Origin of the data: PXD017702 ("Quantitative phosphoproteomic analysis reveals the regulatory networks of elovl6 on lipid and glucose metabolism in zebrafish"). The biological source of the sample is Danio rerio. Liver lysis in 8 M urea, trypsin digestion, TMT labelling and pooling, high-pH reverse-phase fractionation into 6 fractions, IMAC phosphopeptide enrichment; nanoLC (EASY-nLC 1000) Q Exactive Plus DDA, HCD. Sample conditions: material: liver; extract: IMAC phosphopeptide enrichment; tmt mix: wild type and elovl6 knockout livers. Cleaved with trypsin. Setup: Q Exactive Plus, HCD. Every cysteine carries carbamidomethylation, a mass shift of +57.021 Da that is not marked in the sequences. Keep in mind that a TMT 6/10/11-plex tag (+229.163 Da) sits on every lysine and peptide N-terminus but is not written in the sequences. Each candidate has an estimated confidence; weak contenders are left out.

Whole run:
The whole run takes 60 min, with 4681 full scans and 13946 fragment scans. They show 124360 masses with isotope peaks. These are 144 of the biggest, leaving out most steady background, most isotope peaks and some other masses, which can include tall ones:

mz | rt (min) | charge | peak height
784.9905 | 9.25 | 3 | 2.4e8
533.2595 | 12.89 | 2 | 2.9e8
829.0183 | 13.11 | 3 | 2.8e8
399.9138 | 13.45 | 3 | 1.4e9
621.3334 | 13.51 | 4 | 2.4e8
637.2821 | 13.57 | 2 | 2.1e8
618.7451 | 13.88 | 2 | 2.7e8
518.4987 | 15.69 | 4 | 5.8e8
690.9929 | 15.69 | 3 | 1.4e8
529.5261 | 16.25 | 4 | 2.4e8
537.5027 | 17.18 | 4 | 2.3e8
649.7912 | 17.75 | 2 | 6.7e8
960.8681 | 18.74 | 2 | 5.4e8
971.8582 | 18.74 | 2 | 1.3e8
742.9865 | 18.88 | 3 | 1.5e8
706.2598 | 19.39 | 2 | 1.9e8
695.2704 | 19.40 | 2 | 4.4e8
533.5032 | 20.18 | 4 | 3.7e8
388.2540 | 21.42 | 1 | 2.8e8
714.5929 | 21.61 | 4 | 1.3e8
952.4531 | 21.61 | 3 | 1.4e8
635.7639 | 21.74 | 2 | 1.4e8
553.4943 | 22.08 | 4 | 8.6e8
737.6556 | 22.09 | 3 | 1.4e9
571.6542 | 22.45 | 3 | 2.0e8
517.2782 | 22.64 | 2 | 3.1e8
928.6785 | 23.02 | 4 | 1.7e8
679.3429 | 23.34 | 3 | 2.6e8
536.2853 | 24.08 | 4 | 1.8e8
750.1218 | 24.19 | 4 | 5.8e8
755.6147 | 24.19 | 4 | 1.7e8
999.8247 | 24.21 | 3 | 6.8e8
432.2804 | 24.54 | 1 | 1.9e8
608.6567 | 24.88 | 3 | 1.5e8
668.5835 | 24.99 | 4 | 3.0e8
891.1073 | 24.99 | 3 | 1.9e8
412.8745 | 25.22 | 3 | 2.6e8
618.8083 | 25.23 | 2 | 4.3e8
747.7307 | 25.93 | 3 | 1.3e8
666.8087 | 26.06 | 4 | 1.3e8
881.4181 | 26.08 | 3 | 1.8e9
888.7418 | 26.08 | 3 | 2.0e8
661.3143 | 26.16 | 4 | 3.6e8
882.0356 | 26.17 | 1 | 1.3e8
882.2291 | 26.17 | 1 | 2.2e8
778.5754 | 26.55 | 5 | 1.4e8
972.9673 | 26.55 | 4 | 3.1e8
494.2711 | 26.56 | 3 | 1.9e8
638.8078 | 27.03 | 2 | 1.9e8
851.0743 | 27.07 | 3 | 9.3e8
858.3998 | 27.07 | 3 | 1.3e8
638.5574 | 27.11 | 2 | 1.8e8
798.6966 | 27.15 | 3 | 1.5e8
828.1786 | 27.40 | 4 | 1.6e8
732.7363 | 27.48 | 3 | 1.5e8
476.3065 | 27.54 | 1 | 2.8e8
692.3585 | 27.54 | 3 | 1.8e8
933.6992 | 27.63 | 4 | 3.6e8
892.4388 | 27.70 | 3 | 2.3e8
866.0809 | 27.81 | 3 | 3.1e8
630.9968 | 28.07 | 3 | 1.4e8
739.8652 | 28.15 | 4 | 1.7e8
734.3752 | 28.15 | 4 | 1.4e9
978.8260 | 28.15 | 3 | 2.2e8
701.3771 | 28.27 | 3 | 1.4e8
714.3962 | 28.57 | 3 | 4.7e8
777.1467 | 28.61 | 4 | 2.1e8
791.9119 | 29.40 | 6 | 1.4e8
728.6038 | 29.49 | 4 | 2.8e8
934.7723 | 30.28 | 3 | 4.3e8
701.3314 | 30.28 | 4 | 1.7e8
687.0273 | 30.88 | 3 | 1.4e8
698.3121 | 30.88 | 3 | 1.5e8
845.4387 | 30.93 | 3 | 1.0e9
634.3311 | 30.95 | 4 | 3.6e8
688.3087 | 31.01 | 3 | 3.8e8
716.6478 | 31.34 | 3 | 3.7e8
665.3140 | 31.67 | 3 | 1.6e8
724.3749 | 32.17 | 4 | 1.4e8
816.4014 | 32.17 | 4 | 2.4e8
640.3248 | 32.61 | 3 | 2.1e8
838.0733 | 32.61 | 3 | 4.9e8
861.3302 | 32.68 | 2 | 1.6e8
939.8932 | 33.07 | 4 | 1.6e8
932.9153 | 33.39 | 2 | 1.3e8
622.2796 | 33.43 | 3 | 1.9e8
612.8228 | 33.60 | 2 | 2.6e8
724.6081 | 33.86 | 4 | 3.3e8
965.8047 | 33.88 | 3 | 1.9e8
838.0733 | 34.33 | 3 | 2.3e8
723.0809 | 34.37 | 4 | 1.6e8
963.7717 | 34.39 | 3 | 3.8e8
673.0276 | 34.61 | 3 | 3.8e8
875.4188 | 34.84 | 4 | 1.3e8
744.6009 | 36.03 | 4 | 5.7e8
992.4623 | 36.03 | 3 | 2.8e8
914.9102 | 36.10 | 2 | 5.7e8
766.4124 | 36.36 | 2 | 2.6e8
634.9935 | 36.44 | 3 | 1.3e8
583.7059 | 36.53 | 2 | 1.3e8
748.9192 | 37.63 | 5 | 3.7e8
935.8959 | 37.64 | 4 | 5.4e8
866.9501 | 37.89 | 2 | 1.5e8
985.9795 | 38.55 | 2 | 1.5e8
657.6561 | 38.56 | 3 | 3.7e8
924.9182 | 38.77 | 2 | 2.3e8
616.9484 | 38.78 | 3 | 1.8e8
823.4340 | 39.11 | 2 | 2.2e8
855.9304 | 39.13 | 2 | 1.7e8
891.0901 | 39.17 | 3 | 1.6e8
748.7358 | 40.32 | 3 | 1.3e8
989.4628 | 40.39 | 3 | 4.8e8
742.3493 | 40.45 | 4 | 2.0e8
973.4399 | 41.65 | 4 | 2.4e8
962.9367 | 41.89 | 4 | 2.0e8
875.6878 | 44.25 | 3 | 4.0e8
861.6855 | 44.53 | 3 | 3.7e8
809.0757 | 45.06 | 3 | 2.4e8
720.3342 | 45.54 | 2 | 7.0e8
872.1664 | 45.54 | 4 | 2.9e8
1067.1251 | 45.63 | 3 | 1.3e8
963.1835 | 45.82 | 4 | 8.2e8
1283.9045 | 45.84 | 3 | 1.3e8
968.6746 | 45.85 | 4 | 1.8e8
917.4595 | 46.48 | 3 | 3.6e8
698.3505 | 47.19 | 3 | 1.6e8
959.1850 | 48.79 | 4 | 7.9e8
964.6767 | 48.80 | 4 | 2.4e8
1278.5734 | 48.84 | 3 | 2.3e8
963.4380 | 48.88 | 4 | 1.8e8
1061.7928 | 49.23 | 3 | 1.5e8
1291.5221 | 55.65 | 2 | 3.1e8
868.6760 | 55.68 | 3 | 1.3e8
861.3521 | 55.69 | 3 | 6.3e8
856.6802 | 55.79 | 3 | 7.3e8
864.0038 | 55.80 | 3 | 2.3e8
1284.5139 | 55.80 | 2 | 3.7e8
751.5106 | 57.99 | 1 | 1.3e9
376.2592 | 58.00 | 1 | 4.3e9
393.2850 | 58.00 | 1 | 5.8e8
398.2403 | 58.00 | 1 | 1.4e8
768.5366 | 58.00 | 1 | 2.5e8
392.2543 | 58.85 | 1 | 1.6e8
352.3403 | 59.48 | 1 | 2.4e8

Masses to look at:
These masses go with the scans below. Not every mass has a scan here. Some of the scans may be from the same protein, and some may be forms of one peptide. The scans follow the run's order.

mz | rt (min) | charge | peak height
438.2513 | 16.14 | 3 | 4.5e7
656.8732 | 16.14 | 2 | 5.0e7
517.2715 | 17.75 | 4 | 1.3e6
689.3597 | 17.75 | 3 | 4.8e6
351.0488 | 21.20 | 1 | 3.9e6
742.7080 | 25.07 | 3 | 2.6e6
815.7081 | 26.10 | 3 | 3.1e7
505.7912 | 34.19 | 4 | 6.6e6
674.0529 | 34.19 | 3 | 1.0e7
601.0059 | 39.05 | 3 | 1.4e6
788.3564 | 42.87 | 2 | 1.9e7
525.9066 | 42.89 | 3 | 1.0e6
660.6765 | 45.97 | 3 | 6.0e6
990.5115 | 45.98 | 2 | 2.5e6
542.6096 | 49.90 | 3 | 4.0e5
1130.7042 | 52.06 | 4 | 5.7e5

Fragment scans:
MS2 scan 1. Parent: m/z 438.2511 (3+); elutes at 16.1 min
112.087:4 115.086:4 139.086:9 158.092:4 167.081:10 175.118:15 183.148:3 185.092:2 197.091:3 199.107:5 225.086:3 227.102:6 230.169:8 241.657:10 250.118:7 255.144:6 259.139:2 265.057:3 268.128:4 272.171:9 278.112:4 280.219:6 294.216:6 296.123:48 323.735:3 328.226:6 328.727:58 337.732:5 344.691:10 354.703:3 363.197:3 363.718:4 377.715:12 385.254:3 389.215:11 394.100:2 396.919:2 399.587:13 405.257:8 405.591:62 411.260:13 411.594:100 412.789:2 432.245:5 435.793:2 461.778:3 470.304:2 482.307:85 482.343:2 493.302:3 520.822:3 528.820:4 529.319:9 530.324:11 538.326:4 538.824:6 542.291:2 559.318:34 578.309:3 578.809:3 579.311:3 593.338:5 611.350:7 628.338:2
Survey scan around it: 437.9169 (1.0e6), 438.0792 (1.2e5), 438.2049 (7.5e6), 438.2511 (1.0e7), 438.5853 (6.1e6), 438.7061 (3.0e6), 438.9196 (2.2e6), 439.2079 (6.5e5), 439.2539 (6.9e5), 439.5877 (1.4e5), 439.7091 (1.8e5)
Interpreted peaks:
175.118	y1+ +R
363.197	y3+ +ST
559.318	y5+ +PV
294.216	b1++ +K
377.715	b2++ +S[+79.9663]
158.092	y1-NH3+
259.139	y2-NH3+
542.291	y5-NH3+
628.338	y6-H3PO4+
328.727	b2-H3PO4++
470.304	b5-H3PO4++
520.822	b6-H3PO4++
405.591	p-H3PO4+++
432.245	p-H2O+++
112.087	Imm-R-NH3
230.169	whole tag
Sequences that fit:
- KS[+79.9663]PVSTR	0.80

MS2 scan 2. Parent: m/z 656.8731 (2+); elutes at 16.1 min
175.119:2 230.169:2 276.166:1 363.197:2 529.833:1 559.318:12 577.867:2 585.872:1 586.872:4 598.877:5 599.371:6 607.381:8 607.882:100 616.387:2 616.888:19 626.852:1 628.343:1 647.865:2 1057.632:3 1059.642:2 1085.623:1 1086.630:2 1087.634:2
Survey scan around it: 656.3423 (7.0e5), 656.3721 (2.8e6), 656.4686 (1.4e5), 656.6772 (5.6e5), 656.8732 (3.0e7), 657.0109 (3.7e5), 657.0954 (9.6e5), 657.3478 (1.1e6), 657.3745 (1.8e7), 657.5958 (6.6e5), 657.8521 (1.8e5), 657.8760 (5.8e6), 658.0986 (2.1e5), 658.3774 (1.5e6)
Interpreted peaks:
175.119	y1+ +R
276.166	y2+ +T
363.197	y3+ +S
559.318	y5+ +PV
628.343	y6-H3PO4+
607.882	p-H3PO4++
647.865	p-H2O++
230.169	whole tag
Sequences that fit:
- KS[+79.9663]PVSTR	0.90

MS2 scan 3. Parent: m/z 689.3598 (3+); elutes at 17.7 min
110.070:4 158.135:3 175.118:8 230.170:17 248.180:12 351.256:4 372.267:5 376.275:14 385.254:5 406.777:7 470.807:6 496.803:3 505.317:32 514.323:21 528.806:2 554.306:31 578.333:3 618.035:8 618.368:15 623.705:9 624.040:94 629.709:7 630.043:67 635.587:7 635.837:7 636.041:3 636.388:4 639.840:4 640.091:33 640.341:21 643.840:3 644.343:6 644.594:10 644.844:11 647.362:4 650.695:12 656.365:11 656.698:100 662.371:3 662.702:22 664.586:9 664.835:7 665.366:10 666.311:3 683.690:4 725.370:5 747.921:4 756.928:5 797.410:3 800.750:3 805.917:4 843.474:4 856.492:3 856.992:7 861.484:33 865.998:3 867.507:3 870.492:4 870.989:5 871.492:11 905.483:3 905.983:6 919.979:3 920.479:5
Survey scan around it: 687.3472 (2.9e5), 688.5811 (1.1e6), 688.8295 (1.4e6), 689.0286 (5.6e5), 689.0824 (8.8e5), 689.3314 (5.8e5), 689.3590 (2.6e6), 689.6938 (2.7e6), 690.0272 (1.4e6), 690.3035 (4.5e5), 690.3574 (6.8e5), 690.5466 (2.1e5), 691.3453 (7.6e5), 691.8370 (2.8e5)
Interpreted peaks:
376.275	y1+ +K
578.333	y3+ +SD
665.366	y4+ +S
861.484	y6+ +PV
372.267	b2++ +KR
843.474	y6-H2O+
406.777	b3-H3PO4++
470.807	b4-H3PO4++
554.306	b5-H3PO4++
656.698	p-H3PO4+++
230.170	whole tag
Sequences that fit:
- KRS[+79.9663]QS[+79.9663]PVSSDK	0.99

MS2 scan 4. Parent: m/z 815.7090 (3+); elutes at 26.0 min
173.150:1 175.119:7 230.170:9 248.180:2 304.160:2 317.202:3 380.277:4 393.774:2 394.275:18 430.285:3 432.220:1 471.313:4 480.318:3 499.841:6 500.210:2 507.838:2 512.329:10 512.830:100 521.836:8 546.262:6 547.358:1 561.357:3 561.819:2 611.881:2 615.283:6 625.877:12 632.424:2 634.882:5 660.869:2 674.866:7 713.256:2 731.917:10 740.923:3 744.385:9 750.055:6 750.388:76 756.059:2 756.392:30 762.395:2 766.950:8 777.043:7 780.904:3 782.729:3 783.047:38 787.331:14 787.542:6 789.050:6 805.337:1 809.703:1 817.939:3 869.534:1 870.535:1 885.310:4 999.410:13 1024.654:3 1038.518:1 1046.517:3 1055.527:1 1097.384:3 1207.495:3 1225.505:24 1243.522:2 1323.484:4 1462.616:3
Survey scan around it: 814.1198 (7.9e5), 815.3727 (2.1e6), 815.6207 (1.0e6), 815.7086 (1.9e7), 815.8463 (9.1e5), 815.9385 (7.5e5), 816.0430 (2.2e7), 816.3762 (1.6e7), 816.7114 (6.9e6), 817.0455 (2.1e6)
Interpreted peaks:
175.119	y1+ +R
304.160	y2+ +E
432.220	y3+ +Q
546.262	y4+ +N
713.256	y5+ +S[+79.9663]
885.310	y7+ +GD
1097.384	y9+ +PD
1323.484	y11+ +PE
317.202	b1+ +S
430.285	b2+ +L
787.542	b3+ +K
394.275	b3++
471.313	b5++ +PG
561.819	b6++ +T[+79.9663]
674.866	b8++ +PE
780.904	b10++ +PD
615.283	y5-H3PO4+
787.331	y7-H3PO4+
999.410	y9-H3PO4+
500.210	y9-H3PO4++
1225.505	y11-H3PO4+
1024.654	b6-H3PO4+
512.830	b6-H3PO4++
561.357	b7-H3PO4++
625.877	b8-H3PO4++
731.917	b10-H3PO4++
817.939	b12-H3PO4++
783.047	p-H3PO4+++
809.703	p-H2O+++
230.170	whole tag
Sequences that fit:
- SLKPGT[+79.9663]PEPDGDS[+79.9663]NQER	0.99

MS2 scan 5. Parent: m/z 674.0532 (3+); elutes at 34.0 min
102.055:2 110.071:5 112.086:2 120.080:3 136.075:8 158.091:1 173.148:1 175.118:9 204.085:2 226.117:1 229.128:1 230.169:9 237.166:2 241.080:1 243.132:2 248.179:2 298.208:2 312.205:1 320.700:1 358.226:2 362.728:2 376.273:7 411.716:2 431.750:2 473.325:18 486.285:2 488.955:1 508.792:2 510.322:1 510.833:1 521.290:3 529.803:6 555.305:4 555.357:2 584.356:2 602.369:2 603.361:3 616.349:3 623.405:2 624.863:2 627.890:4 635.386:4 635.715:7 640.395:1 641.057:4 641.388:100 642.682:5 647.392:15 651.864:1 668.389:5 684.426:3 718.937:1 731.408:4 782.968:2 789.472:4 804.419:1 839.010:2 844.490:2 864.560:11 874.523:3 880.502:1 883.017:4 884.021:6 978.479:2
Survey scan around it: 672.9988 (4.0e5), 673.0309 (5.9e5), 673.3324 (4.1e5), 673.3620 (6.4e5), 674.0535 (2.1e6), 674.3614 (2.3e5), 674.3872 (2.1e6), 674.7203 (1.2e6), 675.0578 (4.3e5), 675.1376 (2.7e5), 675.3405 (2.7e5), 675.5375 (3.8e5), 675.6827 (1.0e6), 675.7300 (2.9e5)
Interpreted peaks:
175.118	y1+ +R
555.357	y5+
864.560	y8+ +PVI
510.833	y9++ +R
627.890	y11++ +PH
684.426	y12++ +L
358.226	b1+ +Q
486.285	b2+ +Q
158.091	y1-NH3+
229.128	y2-NH3+
718.937	y13-H3PO4++
782.968	y14-H3PO4++
555.305	b3-H3PO4+
668.389	b4-H3PO4+
529.803	b7-H3PO4++
789.472	b12-H3PO4++
839.010	b13-H3PO4++
874.523	b14-H3PO4++
641.388	p-H3PO4+++
110.071	Imm-H
112.086	Imm-R-NH3
230.169	whole tag
Sequences that fit:
- QQS[+79.9663]LPHRPVIPLVAR	0.99

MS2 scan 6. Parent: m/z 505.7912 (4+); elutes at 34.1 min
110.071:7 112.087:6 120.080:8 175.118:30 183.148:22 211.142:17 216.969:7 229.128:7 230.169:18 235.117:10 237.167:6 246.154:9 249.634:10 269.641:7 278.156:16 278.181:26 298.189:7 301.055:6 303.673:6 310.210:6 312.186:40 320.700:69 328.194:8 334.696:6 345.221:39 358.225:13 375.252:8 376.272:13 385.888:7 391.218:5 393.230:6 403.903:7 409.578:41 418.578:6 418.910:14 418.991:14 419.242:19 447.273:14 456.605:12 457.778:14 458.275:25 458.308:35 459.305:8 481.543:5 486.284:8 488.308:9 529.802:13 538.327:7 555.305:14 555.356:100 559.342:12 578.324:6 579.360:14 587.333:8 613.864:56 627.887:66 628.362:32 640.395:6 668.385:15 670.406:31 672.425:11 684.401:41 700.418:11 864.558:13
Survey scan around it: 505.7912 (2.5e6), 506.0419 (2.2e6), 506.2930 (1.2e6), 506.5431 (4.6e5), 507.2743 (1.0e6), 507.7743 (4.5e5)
Same neutral mass as scan 5, at another charge and at about the same time. The peaks in common include scan 5's b1+, b2+, y1+, y5+, y8+ and y11++.
Interpreted peaks:
175.118	y1+ +R
246.154	y2+ +A
345.221	y3+ +V
458.308	y4+ +L
555.356	y5+ +P
278.181	y5++
864.558	y8+ +PVI
579.360	y10++ +HR
627.887	y11++ +P
358.225	b1+ +Q
486.284	b2+ +Q
229.128	y2-NH3+
328.194	y3-NH3+
538.327	y5-NH3+
555.305	b3-H3PO4+
668.385	b4-H3PO4+
529.802	b7-H3PO4++
578.324	b8-H3PO4++
684.401	b10-H3PO4++
183.148	internal LP-CO
211.142	internal LP
235.117	internal PH
310.210	internal PVI
391.218	internal PHR
587.333	internal PHRPV
700.418	internal PHRPVI
110.071	Imm-H
112.087	Imm-R-NH3
230.169	whole tag
Sequences that fit:
- QQS[+79.9663]LPHRPVIPLVAR	0.99

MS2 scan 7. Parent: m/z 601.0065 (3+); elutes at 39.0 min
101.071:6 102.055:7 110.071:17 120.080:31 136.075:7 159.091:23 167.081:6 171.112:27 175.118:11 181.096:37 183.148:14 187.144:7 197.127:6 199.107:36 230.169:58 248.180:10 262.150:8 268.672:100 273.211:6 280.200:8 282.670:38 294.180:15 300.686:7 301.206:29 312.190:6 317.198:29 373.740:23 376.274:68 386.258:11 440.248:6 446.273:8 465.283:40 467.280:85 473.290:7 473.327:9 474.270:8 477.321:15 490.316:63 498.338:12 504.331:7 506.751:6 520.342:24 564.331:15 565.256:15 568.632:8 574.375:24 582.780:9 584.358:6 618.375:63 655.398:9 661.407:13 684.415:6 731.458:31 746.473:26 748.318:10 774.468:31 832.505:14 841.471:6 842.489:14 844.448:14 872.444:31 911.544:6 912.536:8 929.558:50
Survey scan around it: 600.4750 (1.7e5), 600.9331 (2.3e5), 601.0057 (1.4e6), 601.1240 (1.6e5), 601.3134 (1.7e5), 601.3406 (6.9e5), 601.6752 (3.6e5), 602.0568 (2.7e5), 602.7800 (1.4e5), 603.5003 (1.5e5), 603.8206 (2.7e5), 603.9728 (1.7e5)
Interpreted peaks:
376.274	y1+ +K
490.316	y2+ +N
618.375	y3+ +Q
731.458	y4+ +I
832.505	y5+ +T
929.558	y6+ +P
465.283	y6++
301.206	b1+ +A
565.256	b3+ +PS[+79.9663]
872.444	b6+ +PPI
473.290	y2-NH3+
911.544	y6-H2O+
912.536	y6-NH3+
467.280	b3-H3PO4+
564.331	b4-H3PO4+
774.468	b6-H3PO4+
273.211	a1+
844.448	a6+
171.112	internal PT-CO
181.096	internal PT-H2O
199.107	internal PT
294.180	internal IPT-H2O
312.190	internal IPT
440.248	internal PTIQ
101.071	Imm-Q
230.169	whole tag
Sequences that fit:
- APS[+79.9663]PPIPTIQNK	0.99

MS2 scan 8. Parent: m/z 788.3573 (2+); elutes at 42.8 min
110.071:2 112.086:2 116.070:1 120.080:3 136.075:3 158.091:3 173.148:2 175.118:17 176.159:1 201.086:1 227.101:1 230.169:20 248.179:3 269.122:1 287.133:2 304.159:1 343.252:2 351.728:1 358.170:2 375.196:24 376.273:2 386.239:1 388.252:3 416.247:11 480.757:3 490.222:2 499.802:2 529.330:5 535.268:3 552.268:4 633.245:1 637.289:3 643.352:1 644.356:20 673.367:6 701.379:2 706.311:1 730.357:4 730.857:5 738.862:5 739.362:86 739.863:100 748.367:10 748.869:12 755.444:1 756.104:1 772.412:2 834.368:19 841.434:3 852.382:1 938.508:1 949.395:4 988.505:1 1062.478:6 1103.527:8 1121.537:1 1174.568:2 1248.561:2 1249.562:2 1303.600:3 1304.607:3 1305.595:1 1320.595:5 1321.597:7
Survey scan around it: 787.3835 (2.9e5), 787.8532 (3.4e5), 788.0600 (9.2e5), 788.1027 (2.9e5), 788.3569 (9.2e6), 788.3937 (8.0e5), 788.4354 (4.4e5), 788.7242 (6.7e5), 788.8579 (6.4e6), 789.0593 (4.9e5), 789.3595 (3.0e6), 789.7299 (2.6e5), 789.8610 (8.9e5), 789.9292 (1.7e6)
Interpreted peaks:
175.118	y1+ +R
304.159	y2+ +E
375.196	y3+ +A
490.222	y4+ +D
637.289	y5+ +F
416.247	b1+ +W
529.330	b2+ +L
644.356	b3+ +D
701.379	b4+ +G
772.412	b5+ +A
158.091	y1-NH3+
287.133	y2-NH3+
358.170	y3-NH3+
706.311	y6-H3PO4+
834.368	y8-H3PO4+
949.395	y9-H3PO4+
1062.478	y10-H3PO4+
841.434	b6-H3PO4+
988.505	b7-H3PO4+
1103.527	b8-H3PO4+
1174.568	b9-H3PO4+
1303.600	b10-H3PO4+
388.252	a1+
739.362	p-H3PO4++
201.086	internal AE
112.086	Imm-R-NH3
120.080	Imm-F
230.169	whole tag
739.863	p-H3PO4++ iso1
1304.607	b10-H3PO4+ iso1
Sequences that fit:
- WLDGAS[+79.9663]FDAER	0.99

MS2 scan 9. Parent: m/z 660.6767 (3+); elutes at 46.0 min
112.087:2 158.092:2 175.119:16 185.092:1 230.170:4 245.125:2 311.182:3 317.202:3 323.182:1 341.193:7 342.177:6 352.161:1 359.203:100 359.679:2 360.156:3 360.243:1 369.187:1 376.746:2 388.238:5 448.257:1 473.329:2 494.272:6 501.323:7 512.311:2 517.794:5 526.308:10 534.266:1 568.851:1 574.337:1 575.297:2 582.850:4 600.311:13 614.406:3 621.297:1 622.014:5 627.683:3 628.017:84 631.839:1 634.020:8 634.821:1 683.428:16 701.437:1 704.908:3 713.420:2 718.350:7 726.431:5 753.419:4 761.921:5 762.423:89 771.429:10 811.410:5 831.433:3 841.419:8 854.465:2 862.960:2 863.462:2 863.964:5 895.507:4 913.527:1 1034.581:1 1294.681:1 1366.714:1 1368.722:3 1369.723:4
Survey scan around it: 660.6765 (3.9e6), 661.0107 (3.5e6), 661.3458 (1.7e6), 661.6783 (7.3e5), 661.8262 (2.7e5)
Interpreted peaks:
175.119	y1+ +R
359.203	y3+ +PS
621.297	y5+ +FD
718.350	y6+ +P
359.679	y6++
831.433	y7+ +L
494.272	y8++ +R
600.311	y10++ +PD
317.202	b1+ +S
388.238	b2+ +A
501.323	b3+ +L
614.406	b4+ +L
575.297	b8++
631.839	b9++ +L
811.410	b12++ +PFD
158.092	y1-NH3+
245.125	y2-NH3+
341.193	y3-H2O+
342.177	y3-NH3+
634.821	y11-H3PO4++
683.428	b5-H3PO4+
895.507	b7-H3PO4+
526.308	b8-H3PO4++
582.850	b9-H3PO4++
704.908	b11-H3PO4++
762.423	b12-H3PO4++
854.465	b14-H3PO4++
360.243	a2+
473.329	a3+
628.017	p-H3PO4+++
185.092	internal PS
360.156	internal PFD
369.187	internal PDR
112.087	Imm-R-NH3
230.170	whole tag
Sequences that fit:
- SALLS[+79.9663]PDRLPFDPSR	0.99

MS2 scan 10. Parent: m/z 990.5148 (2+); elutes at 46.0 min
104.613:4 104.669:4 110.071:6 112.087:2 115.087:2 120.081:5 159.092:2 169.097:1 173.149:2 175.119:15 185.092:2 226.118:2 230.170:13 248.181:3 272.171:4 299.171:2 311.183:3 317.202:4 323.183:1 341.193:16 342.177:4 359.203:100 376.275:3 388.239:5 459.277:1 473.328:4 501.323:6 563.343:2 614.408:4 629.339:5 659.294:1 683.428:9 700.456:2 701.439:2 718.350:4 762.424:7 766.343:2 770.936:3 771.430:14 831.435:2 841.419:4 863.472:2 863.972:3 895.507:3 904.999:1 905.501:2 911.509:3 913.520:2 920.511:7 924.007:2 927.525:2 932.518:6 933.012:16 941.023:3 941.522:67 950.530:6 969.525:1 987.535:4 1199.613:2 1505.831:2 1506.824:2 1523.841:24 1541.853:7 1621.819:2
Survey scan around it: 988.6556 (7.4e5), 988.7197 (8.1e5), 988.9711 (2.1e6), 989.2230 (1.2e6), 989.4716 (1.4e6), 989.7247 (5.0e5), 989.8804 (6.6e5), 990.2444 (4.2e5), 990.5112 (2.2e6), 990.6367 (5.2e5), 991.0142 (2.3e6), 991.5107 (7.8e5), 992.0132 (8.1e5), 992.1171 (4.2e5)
The same neutral mass as scan 9, at another charge and at about the same time. Shared peaks include scan 9's b1+, b2+, b3+, b4+, y1+, y3+, y6+ and y7+.
Interpreted peaks:
175.119	y1+ +R
359.203	y3+ +PS
718.350	y6+ +PFD
831.435	y7+ +L
987.535	y8+ +R
1199.613	y10+ +PD
317.202	b1+ +S
388.239	b2+ +A
501.323	b3+ +L
614.408	b4+ +L
1621.819	b12+
341.193	y3-H2O+
342.177	y3-NH3+
969.525	y8-H2O+
683.428	b5-H3PO4+
895.507	b7-H3PO4+
1523.841	b12-H3PO4+
762.424	b12-H3PO4++
473.328	a3+
941.522	p-H3PO4++
185.092	internal PS
112.087	Imm-R-NH3
120.081	Imm-F
230.170	whole tag
Sequences that fit:
- SALLS[+79.9663]PDRLPFDPSR	0.99

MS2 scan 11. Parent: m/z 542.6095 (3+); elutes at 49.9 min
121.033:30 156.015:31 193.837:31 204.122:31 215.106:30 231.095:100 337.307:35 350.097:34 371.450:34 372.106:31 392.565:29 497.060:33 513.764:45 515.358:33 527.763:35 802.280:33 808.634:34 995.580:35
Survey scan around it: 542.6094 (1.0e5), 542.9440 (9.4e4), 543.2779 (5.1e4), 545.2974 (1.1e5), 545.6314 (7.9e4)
Interpreted peaks: -
Sequences that fit: not identified

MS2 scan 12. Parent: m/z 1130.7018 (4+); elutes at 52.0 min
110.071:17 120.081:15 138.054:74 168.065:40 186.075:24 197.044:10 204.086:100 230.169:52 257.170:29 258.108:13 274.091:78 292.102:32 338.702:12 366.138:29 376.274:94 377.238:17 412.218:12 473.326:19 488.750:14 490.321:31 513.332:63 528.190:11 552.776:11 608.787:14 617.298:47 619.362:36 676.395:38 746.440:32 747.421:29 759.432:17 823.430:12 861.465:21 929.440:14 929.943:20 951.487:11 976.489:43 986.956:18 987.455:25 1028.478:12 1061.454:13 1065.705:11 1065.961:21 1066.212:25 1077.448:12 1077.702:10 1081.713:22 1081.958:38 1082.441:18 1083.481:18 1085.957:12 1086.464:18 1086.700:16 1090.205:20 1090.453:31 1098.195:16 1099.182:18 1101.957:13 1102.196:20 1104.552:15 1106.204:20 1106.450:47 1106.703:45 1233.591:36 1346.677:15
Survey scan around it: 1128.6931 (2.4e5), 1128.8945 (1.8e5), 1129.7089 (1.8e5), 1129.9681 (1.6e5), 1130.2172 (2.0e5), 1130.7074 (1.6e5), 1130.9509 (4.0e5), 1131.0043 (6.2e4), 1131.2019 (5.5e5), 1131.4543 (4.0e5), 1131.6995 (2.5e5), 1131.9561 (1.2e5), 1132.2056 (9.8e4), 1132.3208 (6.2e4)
Interpreted peaks: -
Sequences that fit: no confident match

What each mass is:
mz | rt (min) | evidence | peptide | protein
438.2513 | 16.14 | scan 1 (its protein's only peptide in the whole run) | KS[+79.9663]PVSTR (uncertain) | lsm14aa, if the peptide is right (rests on one peptide)
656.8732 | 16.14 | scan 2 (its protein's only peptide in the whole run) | KS[+79.9663]PVSTR | lsm14aa (rests on one peptide)
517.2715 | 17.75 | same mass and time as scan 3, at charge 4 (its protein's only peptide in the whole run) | KRS[+79.9663]QS[+79.9663]PVSSDK | tsen54 (rests on one peptide)
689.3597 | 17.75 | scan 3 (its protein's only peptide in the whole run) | KRS[+79.9663]QS[+79.9663]PVSSDK | tsen54 (rests on one peptide)
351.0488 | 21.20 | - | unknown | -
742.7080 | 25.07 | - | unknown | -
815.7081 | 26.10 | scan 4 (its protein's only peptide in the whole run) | SLKPGT[+79.9663]PEPDGDS[+79.9663]NQER | rnf20 (rests on one peptide)
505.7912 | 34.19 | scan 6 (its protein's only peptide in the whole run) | QQS[+79.9663]LPHRPVIPLVAR | tbc1d22a (rests on one peptide)
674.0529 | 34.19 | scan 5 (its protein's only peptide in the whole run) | QQS[+79.9663]LPHRPVIPLVAR | tbc1d22a (rests on one peptide)
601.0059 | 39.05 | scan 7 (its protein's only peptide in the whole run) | APS[+79.9663]PPIPTIQNK | cspp1b (rests on one peptide)
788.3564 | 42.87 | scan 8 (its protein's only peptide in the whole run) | WLDGAS[+79.9663]FDAER | ubr5 (rests on one peptide)
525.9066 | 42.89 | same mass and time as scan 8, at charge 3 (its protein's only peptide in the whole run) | WLDGAS[+79.9663]FDAER | ubr5 (rests on one peptide)
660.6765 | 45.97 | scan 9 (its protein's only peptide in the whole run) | SALLS[+79.9663]PDRLPFDPSR | rrp1 (rests on one peptide)
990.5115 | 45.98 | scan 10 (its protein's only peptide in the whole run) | SALLS[+79.9663]PDRLPFDPSR | rrp1 (rests on one peptide)
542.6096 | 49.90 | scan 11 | unknown | -
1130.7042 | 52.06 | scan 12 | unknown | -